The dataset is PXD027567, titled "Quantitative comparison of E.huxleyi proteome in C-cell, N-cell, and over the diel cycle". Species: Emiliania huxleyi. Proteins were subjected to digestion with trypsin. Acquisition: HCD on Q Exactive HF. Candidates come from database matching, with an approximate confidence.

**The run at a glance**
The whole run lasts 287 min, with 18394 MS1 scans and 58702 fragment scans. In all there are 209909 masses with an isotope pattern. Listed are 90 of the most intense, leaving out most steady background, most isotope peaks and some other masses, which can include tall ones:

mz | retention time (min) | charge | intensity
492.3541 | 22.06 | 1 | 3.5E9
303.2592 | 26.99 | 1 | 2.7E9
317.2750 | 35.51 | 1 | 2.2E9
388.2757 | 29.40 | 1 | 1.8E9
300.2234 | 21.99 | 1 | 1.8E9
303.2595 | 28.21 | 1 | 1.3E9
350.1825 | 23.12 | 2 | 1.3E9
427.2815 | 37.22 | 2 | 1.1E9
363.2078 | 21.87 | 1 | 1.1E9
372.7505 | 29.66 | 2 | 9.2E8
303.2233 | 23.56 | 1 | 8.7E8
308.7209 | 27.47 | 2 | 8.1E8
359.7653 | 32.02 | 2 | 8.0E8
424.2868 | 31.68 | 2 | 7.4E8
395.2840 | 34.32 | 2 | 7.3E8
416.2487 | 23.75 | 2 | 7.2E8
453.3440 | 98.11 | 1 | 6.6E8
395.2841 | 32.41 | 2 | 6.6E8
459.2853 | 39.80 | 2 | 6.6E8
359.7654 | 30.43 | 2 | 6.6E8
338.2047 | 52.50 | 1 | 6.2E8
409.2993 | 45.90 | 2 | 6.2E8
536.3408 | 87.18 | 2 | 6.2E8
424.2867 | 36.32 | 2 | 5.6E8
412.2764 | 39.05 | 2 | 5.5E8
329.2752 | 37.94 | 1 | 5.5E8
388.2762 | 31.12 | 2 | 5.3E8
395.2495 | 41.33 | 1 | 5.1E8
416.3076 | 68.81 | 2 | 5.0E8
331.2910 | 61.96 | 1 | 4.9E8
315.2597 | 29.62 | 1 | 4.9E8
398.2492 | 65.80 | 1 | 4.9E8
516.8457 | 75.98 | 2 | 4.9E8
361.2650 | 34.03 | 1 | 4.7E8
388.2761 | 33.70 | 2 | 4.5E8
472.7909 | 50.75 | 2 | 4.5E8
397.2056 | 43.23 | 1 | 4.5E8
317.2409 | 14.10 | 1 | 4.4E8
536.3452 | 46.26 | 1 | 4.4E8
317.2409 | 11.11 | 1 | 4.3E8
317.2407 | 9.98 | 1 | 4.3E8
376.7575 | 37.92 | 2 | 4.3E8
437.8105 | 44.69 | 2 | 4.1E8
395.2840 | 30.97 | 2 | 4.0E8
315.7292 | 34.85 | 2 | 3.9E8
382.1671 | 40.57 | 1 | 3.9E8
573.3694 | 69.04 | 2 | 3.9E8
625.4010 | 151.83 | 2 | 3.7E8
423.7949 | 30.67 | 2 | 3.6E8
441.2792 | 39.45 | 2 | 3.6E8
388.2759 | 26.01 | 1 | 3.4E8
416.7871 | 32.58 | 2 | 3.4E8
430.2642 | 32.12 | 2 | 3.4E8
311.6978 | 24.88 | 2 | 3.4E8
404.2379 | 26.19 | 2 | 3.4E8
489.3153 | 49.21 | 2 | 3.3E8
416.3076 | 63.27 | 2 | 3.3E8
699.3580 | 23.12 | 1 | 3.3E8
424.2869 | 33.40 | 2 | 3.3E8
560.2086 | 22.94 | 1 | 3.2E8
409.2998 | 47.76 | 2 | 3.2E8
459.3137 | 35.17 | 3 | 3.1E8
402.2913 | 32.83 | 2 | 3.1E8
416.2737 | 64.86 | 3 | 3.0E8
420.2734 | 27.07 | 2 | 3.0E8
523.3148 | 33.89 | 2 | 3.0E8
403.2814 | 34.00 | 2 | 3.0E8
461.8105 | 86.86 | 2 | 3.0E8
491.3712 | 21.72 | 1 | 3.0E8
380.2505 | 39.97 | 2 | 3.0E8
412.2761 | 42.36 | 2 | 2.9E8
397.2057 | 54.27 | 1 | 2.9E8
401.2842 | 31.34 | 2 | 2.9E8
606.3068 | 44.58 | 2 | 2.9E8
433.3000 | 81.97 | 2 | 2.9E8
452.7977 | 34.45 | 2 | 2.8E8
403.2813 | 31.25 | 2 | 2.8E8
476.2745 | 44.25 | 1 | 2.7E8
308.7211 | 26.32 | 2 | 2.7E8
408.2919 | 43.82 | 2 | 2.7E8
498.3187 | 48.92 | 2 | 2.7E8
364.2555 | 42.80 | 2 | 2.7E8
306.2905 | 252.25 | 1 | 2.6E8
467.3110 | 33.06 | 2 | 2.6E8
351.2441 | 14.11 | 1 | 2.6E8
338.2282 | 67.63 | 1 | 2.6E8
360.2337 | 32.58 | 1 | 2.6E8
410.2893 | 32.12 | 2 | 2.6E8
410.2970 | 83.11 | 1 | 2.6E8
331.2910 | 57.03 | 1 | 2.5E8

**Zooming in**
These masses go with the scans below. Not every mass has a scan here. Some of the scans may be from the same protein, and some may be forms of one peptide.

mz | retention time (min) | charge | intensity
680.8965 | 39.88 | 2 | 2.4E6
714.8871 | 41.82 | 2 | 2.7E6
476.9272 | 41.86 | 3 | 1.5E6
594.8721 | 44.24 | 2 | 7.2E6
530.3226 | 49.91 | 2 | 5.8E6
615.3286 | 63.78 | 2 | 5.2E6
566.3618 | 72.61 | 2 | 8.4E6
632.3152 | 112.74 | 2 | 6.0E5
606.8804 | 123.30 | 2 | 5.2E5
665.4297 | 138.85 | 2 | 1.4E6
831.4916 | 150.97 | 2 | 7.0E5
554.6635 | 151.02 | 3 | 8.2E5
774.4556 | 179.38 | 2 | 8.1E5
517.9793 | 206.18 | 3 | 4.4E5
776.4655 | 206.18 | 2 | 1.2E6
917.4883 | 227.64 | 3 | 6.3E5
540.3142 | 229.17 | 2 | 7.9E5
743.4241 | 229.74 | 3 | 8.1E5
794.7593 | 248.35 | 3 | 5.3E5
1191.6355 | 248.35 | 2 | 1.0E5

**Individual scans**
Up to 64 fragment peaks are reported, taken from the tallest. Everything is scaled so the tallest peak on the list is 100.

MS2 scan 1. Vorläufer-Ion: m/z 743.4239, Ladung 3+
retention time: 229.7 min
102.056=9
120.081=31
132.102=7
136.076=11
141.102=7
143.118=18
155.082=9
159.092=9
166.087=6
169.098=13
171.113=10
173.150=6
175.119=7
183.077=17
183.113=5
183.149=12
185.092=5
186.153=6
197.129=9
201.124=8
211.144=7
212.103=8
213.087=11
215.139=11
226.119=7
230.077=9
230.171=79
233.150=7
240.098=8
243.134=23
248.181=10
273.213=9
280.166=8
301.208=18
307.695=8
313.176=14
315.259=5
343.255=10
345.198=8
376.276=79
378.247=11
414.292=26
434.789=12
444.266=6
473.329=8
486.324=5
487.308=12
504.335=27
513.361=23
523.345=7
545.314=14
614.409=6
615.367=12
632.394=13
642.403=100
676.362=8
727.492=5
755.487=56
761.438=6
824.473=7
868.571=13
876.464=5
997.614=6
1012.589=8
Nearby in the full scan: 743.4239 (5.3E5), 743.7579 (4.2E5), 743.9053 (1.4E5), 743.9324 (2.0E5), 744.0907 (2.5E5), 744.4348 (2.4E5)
Sequences that fit: {"(+229.16)-ALVEIIEAGLNDEQQK(+229.16)": "99%"}
What each peak is: [(642.403, "b4"), (230.171, "tag ion"), (376.276, "y1"), (755.487, "b5"), (504.335, "y2"), (414.292, "b2"), (243.134, "int. EI"), (513.361, "b3"), (301.208, "b1"), (143.118, "int. GL-CO"), (632.394, "y3"), (868.571, "b6"), (487.308, "y2-NH3"), (615.367, "y3-NH3"), (215.139, "int. EI-CO"), (171.113, "int. GL"), (102.056, "Imm-E"), (273.213, "a1"), (230.077, "int. ND"), (761.438, "y4"), (614.409, "a4"), (997.614, "b7"), (727.492, "a5"), (876.464, "y5"), (486.324, "y2-H2O")]

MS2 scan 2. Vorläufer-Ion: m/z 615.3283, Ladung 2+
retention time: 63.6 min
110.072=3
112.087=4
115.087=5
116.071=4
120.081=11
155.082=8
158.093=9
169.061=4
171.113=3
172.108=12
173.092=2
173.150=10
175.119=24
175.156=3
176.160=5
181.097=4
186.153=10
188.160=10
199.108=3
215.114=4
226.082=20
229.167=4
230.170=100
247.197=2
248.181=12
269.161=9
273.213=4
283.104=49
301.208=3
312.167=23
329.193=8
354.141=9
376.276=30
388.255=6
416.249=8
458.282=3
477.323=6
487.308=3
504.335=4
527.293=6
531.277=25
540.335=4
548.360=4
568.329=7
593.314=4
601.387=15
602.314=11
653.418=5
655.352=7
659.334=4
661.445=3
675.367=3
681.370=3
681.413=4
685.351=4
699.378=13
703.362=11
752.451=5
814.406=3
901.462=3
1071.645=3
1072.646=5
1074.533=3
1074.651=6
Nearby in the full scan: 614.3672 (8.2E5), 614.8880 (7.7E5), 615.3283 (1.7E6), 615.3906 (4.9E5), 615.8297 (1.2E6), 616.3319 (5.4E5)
Sequences that fit: {"(+229.16)-WDATPTPGR": "99%"}
What each peak is: [(230.170, "tag ion"), (531.277, "b2"), (175.119, "y1"), (312.167, "y3-NH3"), (699.378, "y7"), (602.314, "b3"), (703.362, "b4"), (158.093, "y1-NH3"), (329.193, "y3"), (416.249, "b1"), (388.255, "a1"), (527.293, "y5"), (112.087, "Imm-R-NH3"), (685.351, "b4-H2O"), (215.114, "y2-NH3"), (814.406, "y8"), (675.367, "a4"), (901.462, "b6"), (681.370, "y7-H2O")]

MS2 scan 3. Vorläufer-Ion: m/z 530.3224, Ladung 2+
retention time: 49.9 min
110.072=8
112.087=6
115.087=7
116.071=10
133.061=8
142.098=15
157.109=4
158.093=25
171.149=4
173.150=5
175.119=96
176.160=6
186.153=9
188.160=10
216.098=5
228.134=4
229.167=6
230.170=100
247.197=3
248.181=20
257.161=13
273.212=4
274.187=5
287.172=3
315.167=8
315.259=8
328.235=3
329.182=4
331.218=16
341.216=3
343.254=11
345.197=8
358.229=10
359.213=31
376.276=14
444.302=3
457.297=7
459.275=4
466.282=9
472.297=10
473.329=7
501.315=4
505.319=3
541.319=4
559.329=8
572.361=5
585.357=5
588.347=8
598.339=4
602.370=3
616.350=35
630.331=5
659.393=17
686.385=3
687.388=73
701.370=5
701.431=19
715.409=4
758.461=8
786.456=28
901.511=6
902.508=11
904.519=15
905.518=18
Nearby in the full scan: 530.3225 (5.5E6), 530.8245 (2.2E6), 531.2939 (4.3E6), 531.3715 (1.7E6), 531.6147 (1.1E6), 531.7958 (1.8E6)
Sequences that fit: {"(+229.16)-ELSGAVVR": "99%"}
What each peak is: [(230.170, "tag ion"), (175.119, "y1"), (687.388, "b5"), (616.350, "b4"), (359.213, "b1"), (786.456, "b6"), (158.093, "y1-NH3"), (701.431, "y7"), (659.393, "a5"), (331.218, "a1"), (257.161, "y2-NH3"), (472.297, "b2"), (588.347, "y6"), (315.167, "int. SGAV"), (559.329, "b3"), (758.461, "a6"), (112.087, "Imm-R-NH3"), (216.098, "int. SGA"), (274.187, "y2"), (598.339, "b4-H2O"), (329.182, "int. LSGA"), (541.319, "b3-H2O"), (228.134, "int. GAV"), (157.109, "y1-H2O"), (501.315, "y5"), (444.302, "a2")]

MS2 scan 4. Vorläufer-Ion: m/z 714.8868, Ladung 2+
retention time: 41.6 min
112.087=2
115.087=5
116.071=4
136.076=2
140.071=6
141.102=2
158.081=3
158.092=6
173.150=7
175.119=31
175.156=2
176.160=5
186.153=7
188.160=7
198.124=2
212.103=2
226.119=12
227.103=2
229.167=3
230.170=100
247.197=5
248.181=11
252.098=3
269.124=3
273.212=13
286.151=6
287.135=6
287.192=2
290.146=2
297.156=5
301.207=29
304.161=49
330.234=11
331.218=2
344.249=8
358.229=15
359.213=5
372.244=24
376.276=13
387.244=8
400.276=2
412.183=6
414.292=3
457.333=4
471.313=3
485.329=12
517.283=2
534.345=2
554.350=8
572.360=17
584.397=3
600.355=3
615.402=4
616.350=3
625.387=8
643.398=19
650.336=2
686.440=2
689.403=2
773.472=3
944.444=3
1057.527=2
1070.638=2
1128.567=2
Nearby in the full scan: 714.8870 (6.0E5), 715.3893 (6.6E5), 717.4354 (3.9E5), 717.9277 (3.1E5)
Sequences that fit: {"(+229.16)-AALSAAPQADER": "99%"}
What each peak is: [(230.170, "tag ion"), (304.161, "y2"), (175.119, "y1"), (301.207, "b1"), (372.244, "b2"), (643.398, "b5"), (572.360, "b4"), (273.212, "a1"), (485.329, "b3"), (226.119, "int. PQ"), (344.249, "a2"), (554.350, "b4-H2O"), (625.387, "b5-H2O"), (158.092, "y1-NH3"), (412.183, "int. PQAD"), (287.135, "y2-NH3"), (286.151, "y2-H2O"), (297.156, "int. APQ"), (615.402, "a5"), (457.333, "a3"), (944.444, "y9"), (1057.527, "y10"), (112.087, "Imm-R-NH3"), (1128.567, "y11"), (198.124, "int. PQ-CO")]

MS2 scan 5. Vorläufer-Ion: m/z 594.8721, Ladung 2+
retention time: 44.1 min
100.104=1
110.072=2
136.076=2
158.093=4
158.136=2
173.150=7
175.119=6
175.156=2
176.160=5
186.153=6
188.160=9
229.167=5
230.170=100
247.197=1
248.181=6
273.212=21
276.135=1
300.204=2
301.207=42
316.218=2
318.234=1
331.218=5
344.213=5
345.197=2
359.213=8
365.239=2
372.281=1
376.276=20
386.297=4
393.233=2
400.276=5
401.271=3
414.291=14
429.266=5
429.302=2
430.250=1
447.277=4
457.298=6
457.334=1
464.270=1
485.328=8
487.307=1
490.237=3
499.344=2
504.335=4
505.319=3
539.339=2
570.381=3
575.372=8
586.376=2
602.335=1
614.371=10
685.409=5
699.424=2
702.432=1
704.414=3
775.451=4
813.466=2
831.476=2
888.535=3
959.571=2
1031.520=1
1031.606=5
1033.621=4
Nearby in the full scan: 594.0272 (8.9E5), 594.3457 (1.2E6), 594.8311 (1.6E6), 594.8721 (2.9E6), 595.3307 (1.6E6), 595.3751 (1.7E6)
Sequences that fit: {"(+229.16)-AIEAAGAK(+229.16)": "65%", "(+229.16)-AIAEAGAK(+229.16)": "30%"}
What each peak is for the first candidate: [(230.170, "tag ion"), (301.207, "b1"), (273.212, "a1"), (376.276, "y1"), (414.291, "b2"), (614.371, "b4"), (575.372, "y4"), (685.409, "b5"), (775.451, "y6"), (386.297, "a2"), (504.335, "y3"), (888.535, "y7"), (586.376, "a4"), (429.302, "y2-H2O"), (813.466, "b7"), (487.307, "y3-NH3")]

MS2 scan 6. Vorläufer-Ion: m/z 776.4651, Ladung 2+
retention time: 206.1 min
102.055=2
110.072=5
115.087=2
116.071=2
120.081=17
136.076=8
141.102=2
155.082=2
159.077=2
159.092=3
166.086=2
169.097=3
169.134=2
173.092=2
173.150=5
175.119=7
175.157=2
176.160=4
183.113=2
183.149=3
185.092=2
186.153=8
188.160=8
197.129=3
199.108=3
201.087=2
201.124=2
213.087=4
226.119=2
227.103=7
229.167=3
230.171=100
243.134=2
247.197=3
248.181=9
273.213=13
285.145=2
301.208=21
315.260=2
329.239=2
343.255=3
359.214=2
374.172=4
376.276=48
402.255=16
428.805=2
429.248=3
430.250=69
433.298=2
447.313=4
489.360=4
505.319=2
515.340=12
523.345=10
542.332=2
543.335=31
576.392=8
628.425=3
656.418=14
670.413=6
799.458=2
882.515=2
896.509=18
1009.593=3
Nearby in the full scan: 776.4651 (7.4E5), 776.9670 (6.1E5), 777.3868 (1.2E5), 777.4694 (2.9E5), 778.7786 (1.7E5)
Sequences that fit: {"(+229.16)-AEILPEFFK(+229.16)": "99%"}
What each peak is: [(230.171, "tag ion"), (430.250, "b2"), (376.276, "y1"), (543.335, "b3"), (301.208, "b1"), (896.509, "y5"), (120.081, "Imm-F"), (402.255, "a2"), (656.418, "b4"), (273.213, "a1"), (515.340, "a3"), (523.345, "y2"), (227.103, "int. PE"), (670.413, "y3"), (374.172, "int. PEF"), (1009.593, "y6"), (199.108, "int. PE-CO"), (628.425, "a4"), (882.515, "b6"), (102.055, "Imm-E"), (243.134, "int. EI"), (799.458, "y4")]

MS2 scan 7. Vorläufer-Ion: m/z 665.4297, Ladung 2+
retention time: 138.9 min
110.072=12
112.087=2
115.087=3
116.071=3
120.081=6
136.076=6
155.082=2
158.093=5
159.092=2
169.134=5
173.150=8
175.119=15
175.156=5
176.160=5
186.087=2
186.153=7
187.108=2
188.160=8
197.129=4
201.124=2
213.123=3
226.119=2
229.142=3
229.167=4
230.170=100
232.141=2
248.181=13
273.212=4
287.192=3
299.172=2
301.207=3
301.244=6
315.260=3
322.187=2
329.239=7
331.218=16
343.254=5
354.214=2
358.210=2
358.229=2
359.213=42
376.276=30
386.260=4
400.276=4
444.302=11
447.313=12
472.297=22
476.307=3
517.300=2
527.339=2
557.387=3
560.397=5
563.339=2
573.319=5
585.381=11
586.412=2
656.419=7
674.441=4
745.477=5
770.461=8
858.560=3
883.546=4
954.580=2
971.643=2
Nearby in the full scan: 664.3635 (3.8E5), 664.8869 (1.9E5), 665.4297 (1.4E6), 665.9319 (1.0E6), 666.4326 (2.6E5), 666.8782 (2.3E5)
Sequences that fit: {"(+229.16)-EIIANLAK(+229.16)": "98%"}
What each peak is: [(230.170, "tag ion"), (359.213, "b1"), (376.276, "y1"), (472.297, "b2"), (331.218, "a1"), (447.313, "y2"), (585.381, "b3"), (444.302, "a2"), (770.461, "b5"), (656.419, "b4"), (745.477, "y5"), (560.397, "y3"), (883.546, "b6"), (674.441, "y4"), (858.560, "y6"), (557.387, "a3"), (299.172, "int. IAN"), (971.643, "y7"), (954.580, "b7")]

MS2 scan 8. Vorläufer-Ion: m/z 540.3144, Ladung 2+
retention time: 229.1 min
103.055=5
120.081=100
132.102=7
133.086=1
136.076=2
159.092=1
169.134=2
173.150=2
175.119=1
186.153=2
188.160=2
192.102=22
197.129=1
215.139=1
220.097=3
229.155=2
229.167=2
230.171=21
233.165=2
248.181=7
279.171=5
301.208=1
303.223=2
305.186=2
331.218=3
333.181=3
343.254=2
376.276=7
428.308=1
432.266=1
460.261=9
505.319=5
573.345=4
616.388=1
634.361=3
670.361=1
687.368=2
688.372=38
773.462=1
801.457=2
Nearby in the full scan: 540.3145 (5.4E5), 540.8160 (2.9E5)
Sequences that fit: {"(+229.16)-TELDLFL": "80%", "another sequence or form": "20%"}
What each peak is: [(120.081, "Imm-F"), (688.372, "b4"), (230.171, "tag ion"), (460.261, "b2"), (132.102, "y1"), (279.171, "y2"), (573.345, "b3"), (331.218, "b1"), (801.457, "b5"), (303.223, "a1"), (432.266, "a2"), (773.462, "a5"), (670.361, "b4-H2O")]

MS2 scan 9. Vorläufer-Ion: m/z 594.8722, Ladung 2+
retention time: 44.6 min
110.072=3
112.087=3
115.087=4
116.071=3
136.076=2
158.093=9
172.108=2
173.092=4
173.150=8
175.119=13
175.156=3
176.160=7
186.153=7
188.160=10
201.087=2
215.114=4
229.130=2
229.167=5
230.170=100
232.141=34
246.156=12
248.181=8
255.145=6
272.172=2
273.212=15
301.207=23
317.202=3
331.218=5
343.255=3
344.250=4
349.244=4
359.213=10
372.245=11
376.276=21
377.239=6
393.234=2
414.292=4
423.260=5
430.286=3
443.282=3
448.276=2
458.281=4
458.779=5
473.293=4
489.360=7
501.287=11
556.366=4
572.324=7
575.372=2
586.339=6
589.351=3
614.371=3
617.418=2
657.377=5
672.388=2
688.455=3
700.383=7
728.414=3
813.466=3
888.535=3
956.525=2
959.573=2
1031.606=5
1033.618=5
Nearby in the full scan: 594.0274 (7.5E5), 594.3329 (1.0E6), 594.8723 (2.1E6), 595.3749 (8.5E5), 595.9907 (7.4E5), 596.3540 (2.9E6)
Sequences that fit: {"(+229.16)-AIEAAGAK(+229.16)": "60%", "another sequence or form": "40%"}
What each peak is: [(230.170, "tag ion"), (301.207, "b1"), (376.276, "y1"), (273.212, "a1"), (414.292, "b2"), (430.286, "y2-NH3"), (888.535, "y7"), (614.371, "b4"), (813.466, "b7"), (575.372, "y4")]

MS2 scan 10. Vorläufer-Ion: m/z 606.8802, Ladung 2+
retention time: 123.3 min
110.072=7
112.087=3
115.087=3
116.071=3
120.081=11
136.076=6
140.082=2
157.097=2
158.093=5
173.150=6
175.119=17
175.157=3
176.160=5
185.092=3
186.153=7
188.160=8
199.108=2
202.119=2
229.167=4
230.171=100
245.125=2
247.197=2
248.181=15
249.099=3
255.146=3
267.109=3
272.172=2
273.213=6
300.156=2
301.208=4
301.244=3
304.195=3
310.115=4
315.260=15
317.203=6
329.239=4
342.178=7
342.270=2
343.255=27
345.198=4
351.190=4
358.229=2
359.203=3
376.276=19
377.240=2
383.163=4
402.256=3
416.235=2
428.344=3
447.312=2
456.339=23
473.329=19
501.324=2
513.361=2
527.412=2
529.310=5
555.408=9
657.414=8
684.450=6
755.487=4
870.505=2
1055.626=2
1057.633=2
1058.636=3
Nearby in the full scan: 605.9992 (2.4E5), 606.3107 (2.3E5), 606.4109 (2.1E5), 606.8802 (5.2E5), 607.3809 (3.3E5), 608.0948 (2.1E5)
Sequences that fit: {"(+229.16)-LLVEAVPSR": "99%"}
What each peak is: [(230.171, "tag ion"), (343.255, "b1"), (456.339, "b2"), (175.119, "y1"), (315.260, "a1"), (555.408, "b3"), (342.178, "y3-NH3"), (684.450, "b4"), (158.093, "y1-NH3"), (529.310, "y5"), (755.487, "b5"), (359.203, "y3"), (112.087, "Imm-R-NH3"), (428.344, "a2"), (870.505, "y8"), (527.412, "a3"), (245.125, "y2-NH3"), (300.156, "int. VEA")]

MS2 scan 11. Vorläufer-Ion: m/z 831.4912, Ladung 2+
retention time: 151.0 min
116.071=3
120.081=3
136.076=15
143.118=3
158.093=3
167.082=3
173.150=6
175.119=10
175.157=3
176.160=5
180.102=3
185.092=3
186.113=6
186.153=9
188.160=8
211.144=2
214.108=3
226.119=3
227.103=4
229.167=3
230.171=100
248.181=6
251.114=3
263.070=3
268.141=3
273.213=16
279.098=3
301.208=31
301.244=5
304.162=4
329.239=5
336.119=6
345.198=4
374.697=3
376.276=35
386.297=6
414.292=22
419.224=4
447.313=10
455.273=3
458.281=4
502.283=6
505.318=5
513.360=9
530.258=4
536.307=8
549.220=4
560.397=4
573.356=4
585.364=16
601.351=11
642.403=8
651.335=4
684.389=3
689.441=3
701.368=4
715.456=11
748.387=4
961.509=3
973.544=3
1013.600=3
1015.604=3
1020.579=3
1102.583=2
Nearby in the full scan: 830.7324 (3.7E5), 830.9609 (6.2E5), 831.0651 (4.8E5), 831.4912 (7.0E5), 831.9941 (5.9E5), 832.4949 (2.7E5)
Sequences that fit: {"(+229.16)-ALVETTEELAK(+229.16)": "99%"}
What each peak is: [(230.171, "tag ion"), (376.276, "y1"), (301.208, "b1"), (414.292, "b2"), (273.213, "a1"), (447.313, "y2"), (513.360, "b3"), (642.403, "b4"), (502.283, "y7-NH3²⁺"), (386.297, "a2"), (560.397, "y3"), (1020.579, "y7"), (973.544, "b7"), (689.441, "y4"), (1102.583, "b8")]

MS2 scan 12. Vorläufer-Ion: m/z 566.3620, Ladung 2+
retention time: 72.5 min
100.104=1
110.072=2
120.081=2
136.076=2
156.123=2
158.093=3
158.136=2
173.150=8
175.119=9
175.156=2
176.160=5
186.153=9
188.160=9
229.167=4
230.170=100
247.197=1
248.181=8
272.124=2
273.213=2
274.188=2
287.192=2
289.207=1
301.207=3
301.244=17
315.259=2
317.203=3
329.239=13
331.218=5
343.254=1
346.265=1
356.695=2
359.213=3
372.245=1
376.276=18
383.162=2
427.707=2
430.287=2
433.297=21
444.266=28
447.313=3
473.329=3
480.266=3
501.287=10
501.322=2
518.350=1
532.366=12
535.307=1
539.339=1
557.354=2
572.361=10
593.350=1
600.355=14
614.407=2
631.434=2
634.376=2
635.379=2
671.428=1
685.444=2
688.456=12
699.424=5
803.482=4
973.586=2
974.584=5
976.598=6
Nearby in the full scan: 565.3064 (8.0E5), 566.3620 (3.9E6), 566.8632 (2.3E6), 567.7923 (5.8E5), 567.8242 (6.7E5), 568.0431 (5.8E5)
Sequences that fit: {"(+229.16)-VDGVVGK(+229.16)": "99%"}
What each peak is: [(230.170, "tag ion"), (444.266, "b2"), (433.297, "y2"), (376.276, "y1"), (301.244, "a1"), (600.355, "b4"), (329.239, "b1"), (688.456, "y5"), (532.366, "y3"), (501.287, "b3"), (572.361, "a4"), (699.424, "b5"), (803.482, "y6"), (631.434, "y4"), (614.407, "y4-NH3"), (557.354, "precursor-H2O²⁺"), (272.124, "int. DGV"), (671.428, "y5-NH3")]

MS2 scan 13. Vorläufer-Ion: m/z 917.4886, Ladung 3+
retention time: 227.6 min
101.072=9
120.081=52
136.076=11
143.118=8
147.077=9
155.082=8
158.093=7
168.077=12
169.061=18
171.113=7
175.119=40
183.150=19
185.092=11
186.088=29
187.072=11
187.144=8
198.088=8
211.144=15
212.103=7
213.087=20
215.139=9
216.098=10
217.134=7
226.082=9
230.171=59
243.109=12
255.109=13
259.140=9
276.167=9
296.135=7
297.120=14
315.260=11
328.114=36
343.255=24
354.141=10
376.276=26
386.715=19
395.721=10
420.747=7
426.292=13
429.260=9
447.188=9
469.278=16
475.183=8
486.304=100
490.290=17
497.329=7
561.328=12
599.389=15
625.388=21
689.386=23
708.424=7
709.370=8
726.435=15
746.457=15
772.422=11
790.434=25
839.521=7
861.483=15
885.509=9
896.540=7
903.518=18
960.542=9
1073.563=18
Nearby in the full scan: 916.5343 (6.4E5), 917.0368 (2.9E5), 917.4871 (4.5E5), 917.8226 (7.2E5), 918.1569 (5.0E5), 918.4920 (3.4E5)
Sequences that fit: {"(+229.16)-LM(+15.99)AQTIGSQGQGLFPDDFLPLTR": "99%"}
What each peak is: [(486.304, "y4"), (230.171, "tag ion"), (120.081, "Imm-F"), (175.119, "y1"), (328.114, "int. PDD"), (186.088, "int. QG"), (790.434, "b5"), (343.255, "b1"), (689.386, "b4"), (625.388, "b4-CH4SO"), (213.087, "int. PD"), (183.150, "int. LP-CO"), (1073.563, "y9"), (903.518, "b6"), (490.290, "b2"), (469.278, "y4-NH3"), (599.389, "y5"), (726.435, "b5-CH4SO"), (746.457, "y6"), (861.483, "y7"), (211.144, "int. LP"), (426.292, "b2-CH4SO"), (561.328, "b3"), (243.109, "int. GQG"), (315.260, "a1"), (185.092, "int. PD-CO"), (772.422, "b5-H2O"), (216.098, "int. SQ"), (101.072, "Imm-Q"), (885.509, "b6-H2O"), (215.139, "int. TI"), (276.167, "y2"), (259.140, "y2-NH3"), (960.542, "b7"), (187.144, "int. TI-CO"), (143.118, "int. IG-CO"), (475.183, "int. FPDD"), (198.088, "int. SQ-H2O"), (896.540, "b7-CH4SO"), (497.329, "b3-CH4SO"), (171.113, "int. IG"), (839.521, "b6-CH4SO"), (158.093, "y1-NH3")]

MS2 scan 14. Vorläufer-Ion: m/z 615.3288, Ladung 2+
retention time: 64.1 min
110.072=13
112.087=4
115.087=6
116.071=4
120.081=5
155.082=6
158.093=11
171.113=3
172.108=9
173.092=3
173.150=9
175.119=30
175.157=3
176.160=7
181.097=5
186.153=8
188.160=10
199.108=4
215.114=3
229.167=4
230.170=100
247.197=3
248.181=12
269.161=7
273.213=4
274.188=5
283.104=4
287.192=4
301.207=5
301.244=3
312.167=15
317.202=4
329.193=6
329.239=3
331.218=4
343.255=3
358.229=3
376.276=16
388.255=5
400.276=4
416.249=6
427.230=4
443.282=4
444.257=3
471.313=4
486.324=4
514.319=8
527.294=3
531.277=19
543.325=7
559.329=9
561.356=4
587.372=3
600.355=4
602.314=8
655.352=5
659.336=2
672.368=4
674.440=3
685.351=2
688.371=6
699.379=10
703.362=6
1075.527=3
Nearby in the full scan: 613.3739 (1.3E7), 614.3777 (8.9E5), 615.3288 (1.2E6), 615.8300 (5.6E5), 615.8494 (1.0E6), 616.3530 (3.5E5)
The same precursor as scan 2. The peaks in common include scan 2's b1, b2, b3, b4, y1, y3, y5 and y7.
Sequences that fit: {"(+229.16)-WDATPTPGR": "99%"}
What each peak is: [(230.170, "tag ion"), (175.119, "y1"), (531.277, "b2"), (312.167, "y3-NH3"), (158.093, "y1-NH3"), (699.379, "y7"), (602.314, "b3"), (329.193, "y3"), (703.362, "b4"), (416.249, "b1"), (388.255, "a1"), (112.087, "Imm-R-NH3"), (527.294, "y5"), (215.114, "y2-NH3"), (685.351, "b4-H2O")]

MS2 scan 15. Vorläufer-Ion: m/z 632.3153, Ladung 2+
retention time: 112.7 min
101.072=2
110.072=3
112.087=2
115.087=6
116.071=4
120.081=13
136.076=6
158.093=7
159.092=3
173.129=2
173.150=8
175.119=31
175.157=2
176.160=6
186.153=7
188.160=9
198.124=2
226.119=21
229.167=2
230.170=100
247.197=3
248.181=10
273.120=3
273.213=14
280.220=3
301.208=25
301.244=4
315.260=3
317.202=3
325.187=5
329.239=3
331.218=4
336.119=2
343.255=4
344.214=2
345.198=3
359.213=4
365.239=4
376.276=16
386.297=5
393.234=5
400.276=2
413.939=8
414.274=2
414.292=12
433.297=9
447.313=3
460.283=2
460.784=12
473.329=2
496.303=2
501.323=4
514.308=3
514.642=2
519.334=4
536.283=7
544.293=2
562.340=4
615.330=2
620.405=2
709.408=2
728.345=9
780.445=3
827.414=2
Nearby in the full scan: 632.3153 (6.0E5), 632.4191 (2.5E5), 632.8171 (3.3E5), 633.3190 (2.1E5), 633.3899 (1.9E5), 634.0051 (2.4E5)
Sequences that fit: {"(+229.16)-YYGDVFDR": "50%", "another sequence or form": "50%"}
What each peak is: [(230.170, "tag ion"), (175.119, "y1"), (120.081, "Imm-F"), (728.345, "b4"), (158.093, "y1-NH3"), (536.283, "y4"), (136.076, "Imm-Y"), (393.234, "b1"), (365.239, "a1"), (273.120, "y2-NH3"), (112.087, "Imm-R-NH3"), (827.414, "b5")]

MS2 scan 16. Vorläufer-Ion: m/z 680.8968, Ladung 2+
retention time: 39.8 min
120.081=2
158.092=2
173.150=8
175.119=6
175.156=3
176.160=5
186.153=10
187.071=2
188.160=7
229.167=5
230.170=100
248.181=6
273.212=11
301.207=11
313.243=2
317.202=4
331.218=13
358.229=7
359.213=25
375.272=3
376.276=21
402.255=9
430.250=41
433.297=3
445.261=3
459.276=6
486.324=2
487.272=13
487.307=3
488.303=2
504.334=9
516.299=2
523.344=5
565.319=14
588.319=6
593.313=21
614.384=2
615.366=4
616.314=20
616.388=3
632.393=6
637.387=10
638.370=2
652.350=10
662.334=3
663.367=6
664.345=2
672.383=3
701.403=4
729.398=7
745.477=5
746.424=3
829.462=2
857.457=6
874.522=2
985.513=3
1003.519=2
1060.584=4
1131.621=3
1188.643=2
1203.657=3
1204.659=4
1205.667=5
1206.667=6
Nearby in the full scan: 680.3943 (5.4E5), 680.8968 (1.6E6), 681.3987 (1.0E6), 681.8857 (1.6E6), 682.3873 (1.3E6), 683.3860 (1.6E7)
Sequences that fit: {"(+229.16)-AGEELQQK(+229.16)": "99%"}
What each peak is: [(230.170, "tag ion"), (376.276, "y1"), (616.314, "b4"), (487.272, "b3"), (273.212, "a1"), (301.207, "b1"), (504.334, "y2"), (729.398, "b5"), (358.229, "b2"), (632.393, "y3"), (459.276, "a3"), (857.457, "b6"), (588.319, "a4"), (745.477, "y4"), (1060.584, "y7"), (615.366, "y3-NH3"), (701.403, "a5"), (487.307, "y2-NH3"), (672.383, "precursor-NH3²⁺"), (985.513, "b7"), (874.522, "y5"), (614.384, "y3-H2O"), (486.324, "y2-H2O"), (829.462, "a6")]

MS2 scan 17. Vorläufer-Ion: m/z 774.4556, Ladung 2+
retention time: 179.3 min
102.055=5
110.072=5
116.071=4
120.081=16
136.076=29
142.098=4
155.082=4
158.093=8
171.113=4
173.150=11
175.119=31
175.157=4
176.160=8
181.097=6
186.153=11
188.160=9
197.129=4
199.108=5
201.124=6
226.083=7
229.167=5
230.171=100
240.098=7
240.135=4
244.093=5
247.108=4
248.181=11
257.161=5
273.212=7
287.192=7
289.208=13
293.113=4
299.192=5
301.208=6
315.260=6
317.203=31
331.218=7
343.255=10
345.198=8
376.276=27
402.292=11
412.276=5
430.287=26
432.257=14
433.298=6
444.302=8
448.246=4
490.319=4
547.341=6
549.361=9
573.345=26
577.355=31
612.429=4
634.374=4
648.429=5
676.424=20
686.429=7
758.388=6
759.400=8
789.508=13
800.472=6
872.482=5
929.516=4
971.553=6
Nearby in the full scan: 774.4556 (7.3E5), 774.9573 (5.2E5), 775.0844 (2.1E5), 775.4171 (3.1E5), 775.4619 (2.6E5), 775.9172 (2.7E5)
Sequences that fit: {"(+229.16)-SLFVLPTEGTVR": "99%"}
What each peak is: [(230.171, "tag ion"), (317.203, "b1"), (577.355, "b3"), (175.119, "y1"), (430.287, "b2"), (676.424, "b4"), (120.081, "Imm-F"), (432.257, "y4"), (289.208, "a1"), (789.508, "b5"), (402.292, "a2"), (549.361, "a3"), (759.400, "y7"), (158.093, "y1-NH3"), (971.553, "y9"), (648.429, "a4"), (102.055, "Imm-E"), (257.161, "y2-NH3"), (412.276, "b2-H2O"), (872.482, "y8")]

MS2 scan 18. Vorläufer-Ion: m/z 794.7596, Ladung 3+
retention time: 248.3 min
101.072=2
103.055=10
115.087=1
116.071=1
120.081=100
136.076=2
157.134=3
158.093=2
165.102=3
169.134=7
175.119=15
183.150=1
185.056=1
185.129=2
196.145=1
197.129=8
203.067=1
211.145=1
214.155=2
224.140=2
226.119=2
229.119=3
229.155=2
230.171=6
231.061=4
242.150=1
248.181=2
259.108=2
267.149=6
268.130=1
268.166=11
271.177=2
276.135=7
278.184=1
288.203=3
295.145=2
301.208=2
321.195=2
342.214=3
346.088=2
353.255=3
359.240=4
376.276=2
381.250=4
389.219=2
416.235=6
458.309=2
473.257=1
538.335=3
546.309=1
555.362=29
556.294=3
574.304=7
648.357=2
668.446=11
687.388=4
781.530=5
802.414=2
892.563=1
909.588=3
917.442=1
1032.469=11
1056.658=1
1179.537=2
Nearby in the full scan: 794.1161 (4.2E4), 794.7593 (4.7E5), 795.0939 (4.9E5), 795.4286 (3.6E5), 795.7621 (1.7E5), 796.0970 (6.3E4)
Sequences that fit: {"(+229.16)-ADGTLDDDFFFQLLPVAIR": "99%"}
What each peak is: [(120.081, "Imm-F"), (555.362, "y5"), (175.119, "y1"), (1032.469, "b8"), (668.446, "y6"), (268.166, "int. PVA"), (197.129, "int. PV"), (169.134, "int. PV-CO"), (276.135, "int. FQ"), (574.304, "b4"), (267.149, "int. FF-CO"), (230.171, "tag ion"), (416.235, "b2"), (781.530, "y7"), (687.388, "b5"), (359.240, "y3"), (231.061, "int. DD"), (381.250, "int. LPVA"), (157.134, "int. AI-CO"), (342.214, "y3-NH3"), (556.294, "b4-H2O"), (538.335, "y5-NH3"), (288.203, "y2"), (229.119, "int. LD"), (909.588, "y8"), (346.088, "int. DDD"), (271.177, "y2-NH3"), (295.145, "int. FF"), (802.414, "b6"), (158.093, "y1-NH3"), (185.129, "int. AI"), (101.072, "Imm-Q"), (301.208, "b1"), (458.309, "y4"), (214.155, "int. QL-CO"), (389.219, "int. FQL"), (1179.537, "b9"), (278.184, "y5²⁺"), (917.442, "b7"), (183.150, "int. LP-CO"), (473.257, "b3"), (892.563, "y8-NH3"), (203.067, "int. DD-CO"), (1056.658, "y9"), (211.145, "int. LP"), (546.309, "a4"), (242.150, "int. QL")]

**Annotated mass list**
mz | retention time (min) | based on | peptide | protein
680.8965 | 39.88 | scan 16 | (+229.16)-AGEELQQK(+229.16) | Tyrosinase copper-binding domain-containing protein (R1EWT9)
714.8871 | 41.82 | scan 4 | (+229.16)-AALSAAPQADER | Tyrosinase copper-binding domain-containing protein (R1EWT9)
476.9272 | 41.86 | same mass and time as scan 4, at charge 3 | (+229.16)-AALSAAPQADER | Tyrosinase copper-binding domain-containing protein (R1EWT9)
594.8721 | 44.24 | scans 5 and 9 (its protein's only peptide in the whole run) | (+229.16)-AIEAAGAK(+229.16) (uncertain) | Heme oxygenase (R1DJH4), if the peptide is right (rests on one peptide)
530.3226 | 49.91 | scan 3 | (+229.16)-ELSGAVVR | a variant or close relative of Tyrosinase copper-binding domain-containing protein (R1EWT9)
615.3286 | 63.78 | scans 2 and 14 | (+229.16)-WDATPTPGR | Uncharacterized protein (R1FRG6)
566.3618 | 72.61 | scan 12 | (+229.16)-VDGVVGK(+229.16) | Tyrosinase copper-binding domain-containing protein (R1EWT9)
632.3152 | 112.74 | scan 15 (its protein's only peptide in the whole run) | (+229.16)-YYGDVFDR (uncertain) | DUF6816 domain-containing protein (A0A7S3U1H4), if the peptide is right (rests on one peptide)
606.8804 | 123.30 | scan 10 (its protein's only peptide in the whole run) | (+229.16)-LLVEAVPSR | DUF3422 domain-containing protein (A0A7S3SMD6) (rests on one peptide)
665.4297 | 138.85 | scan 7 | (+229.16)-EIIANLAK(+229.16) | Uncharacterized protein (R1FRG6)
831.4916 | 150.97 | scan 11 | (+229.16)-ALVETTEELAK(+229.16) | Uncharacterized protein (R1FRG6)
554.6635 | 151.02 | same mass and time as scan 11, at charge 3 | (+229.16)-ALVETTEELAK(+229.16) | Uncharacterized protein (R1FRG6)
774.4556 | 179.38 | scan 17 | (+229.16)-SLFVLPTEGTVR | Tyrosinase copper-binding domain-containing protein (R1EWT9)
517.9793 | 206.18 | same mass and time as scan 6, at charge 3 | (+229.16)-AEILPEFFK(+229.16) | Uncharacterized protein (R1FRG6)
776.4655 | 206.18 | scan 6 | (+229.16)-AEILPEFFK(+229.16) | Uncharacterized protein (R1FRG6)
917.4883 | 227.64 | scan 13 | (+229.16)-LM(+15.99)AQTIGSQGQGLFPDDFLPLTR | Tyrosinase copper-binding domain-containing protein (R1EWT9)
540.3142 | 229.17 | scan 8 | (+229.16)-TELDLFL (uncertain) | Uncharacterized protein (R1FRG6), if the peptide is right
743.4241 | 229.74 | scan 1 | (+229.16)-ALVEIIEAGLNDEQQK(+229.16) | Uncharacterized protein (R1FRG6)
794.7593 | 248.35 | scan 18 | (+229.16)-ADGTLDDDFFFQLLPVAIR | Tyrosinase copper-binding domain-containing protein (R1EWT9)
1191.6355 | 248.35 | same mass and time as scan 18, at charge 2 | (+229.16)-ADGTLDDDFFFQLLPVAIR | Tyrosinase copper-binding domain-containing protein (R1EWT9)

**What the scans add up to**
- Scans 1, 2, 6, 7, 11 and 14: 5 peptides of Uncharacterized protein (EMIHUDRAFT_447448, R1FRG6). These scans cover residues 153-161, 504-511, 589-604, 712-720 and 736-746 of its 1212 residues. Scan 8 may belong here too.
- Scans 3, 4, 12, 13, 16, 17 and 18: 7 peptides of Tyrosinase copper-binding domain-containing protein (EMIHUDRAFT_457171, R1EWT9) or of its close relatives.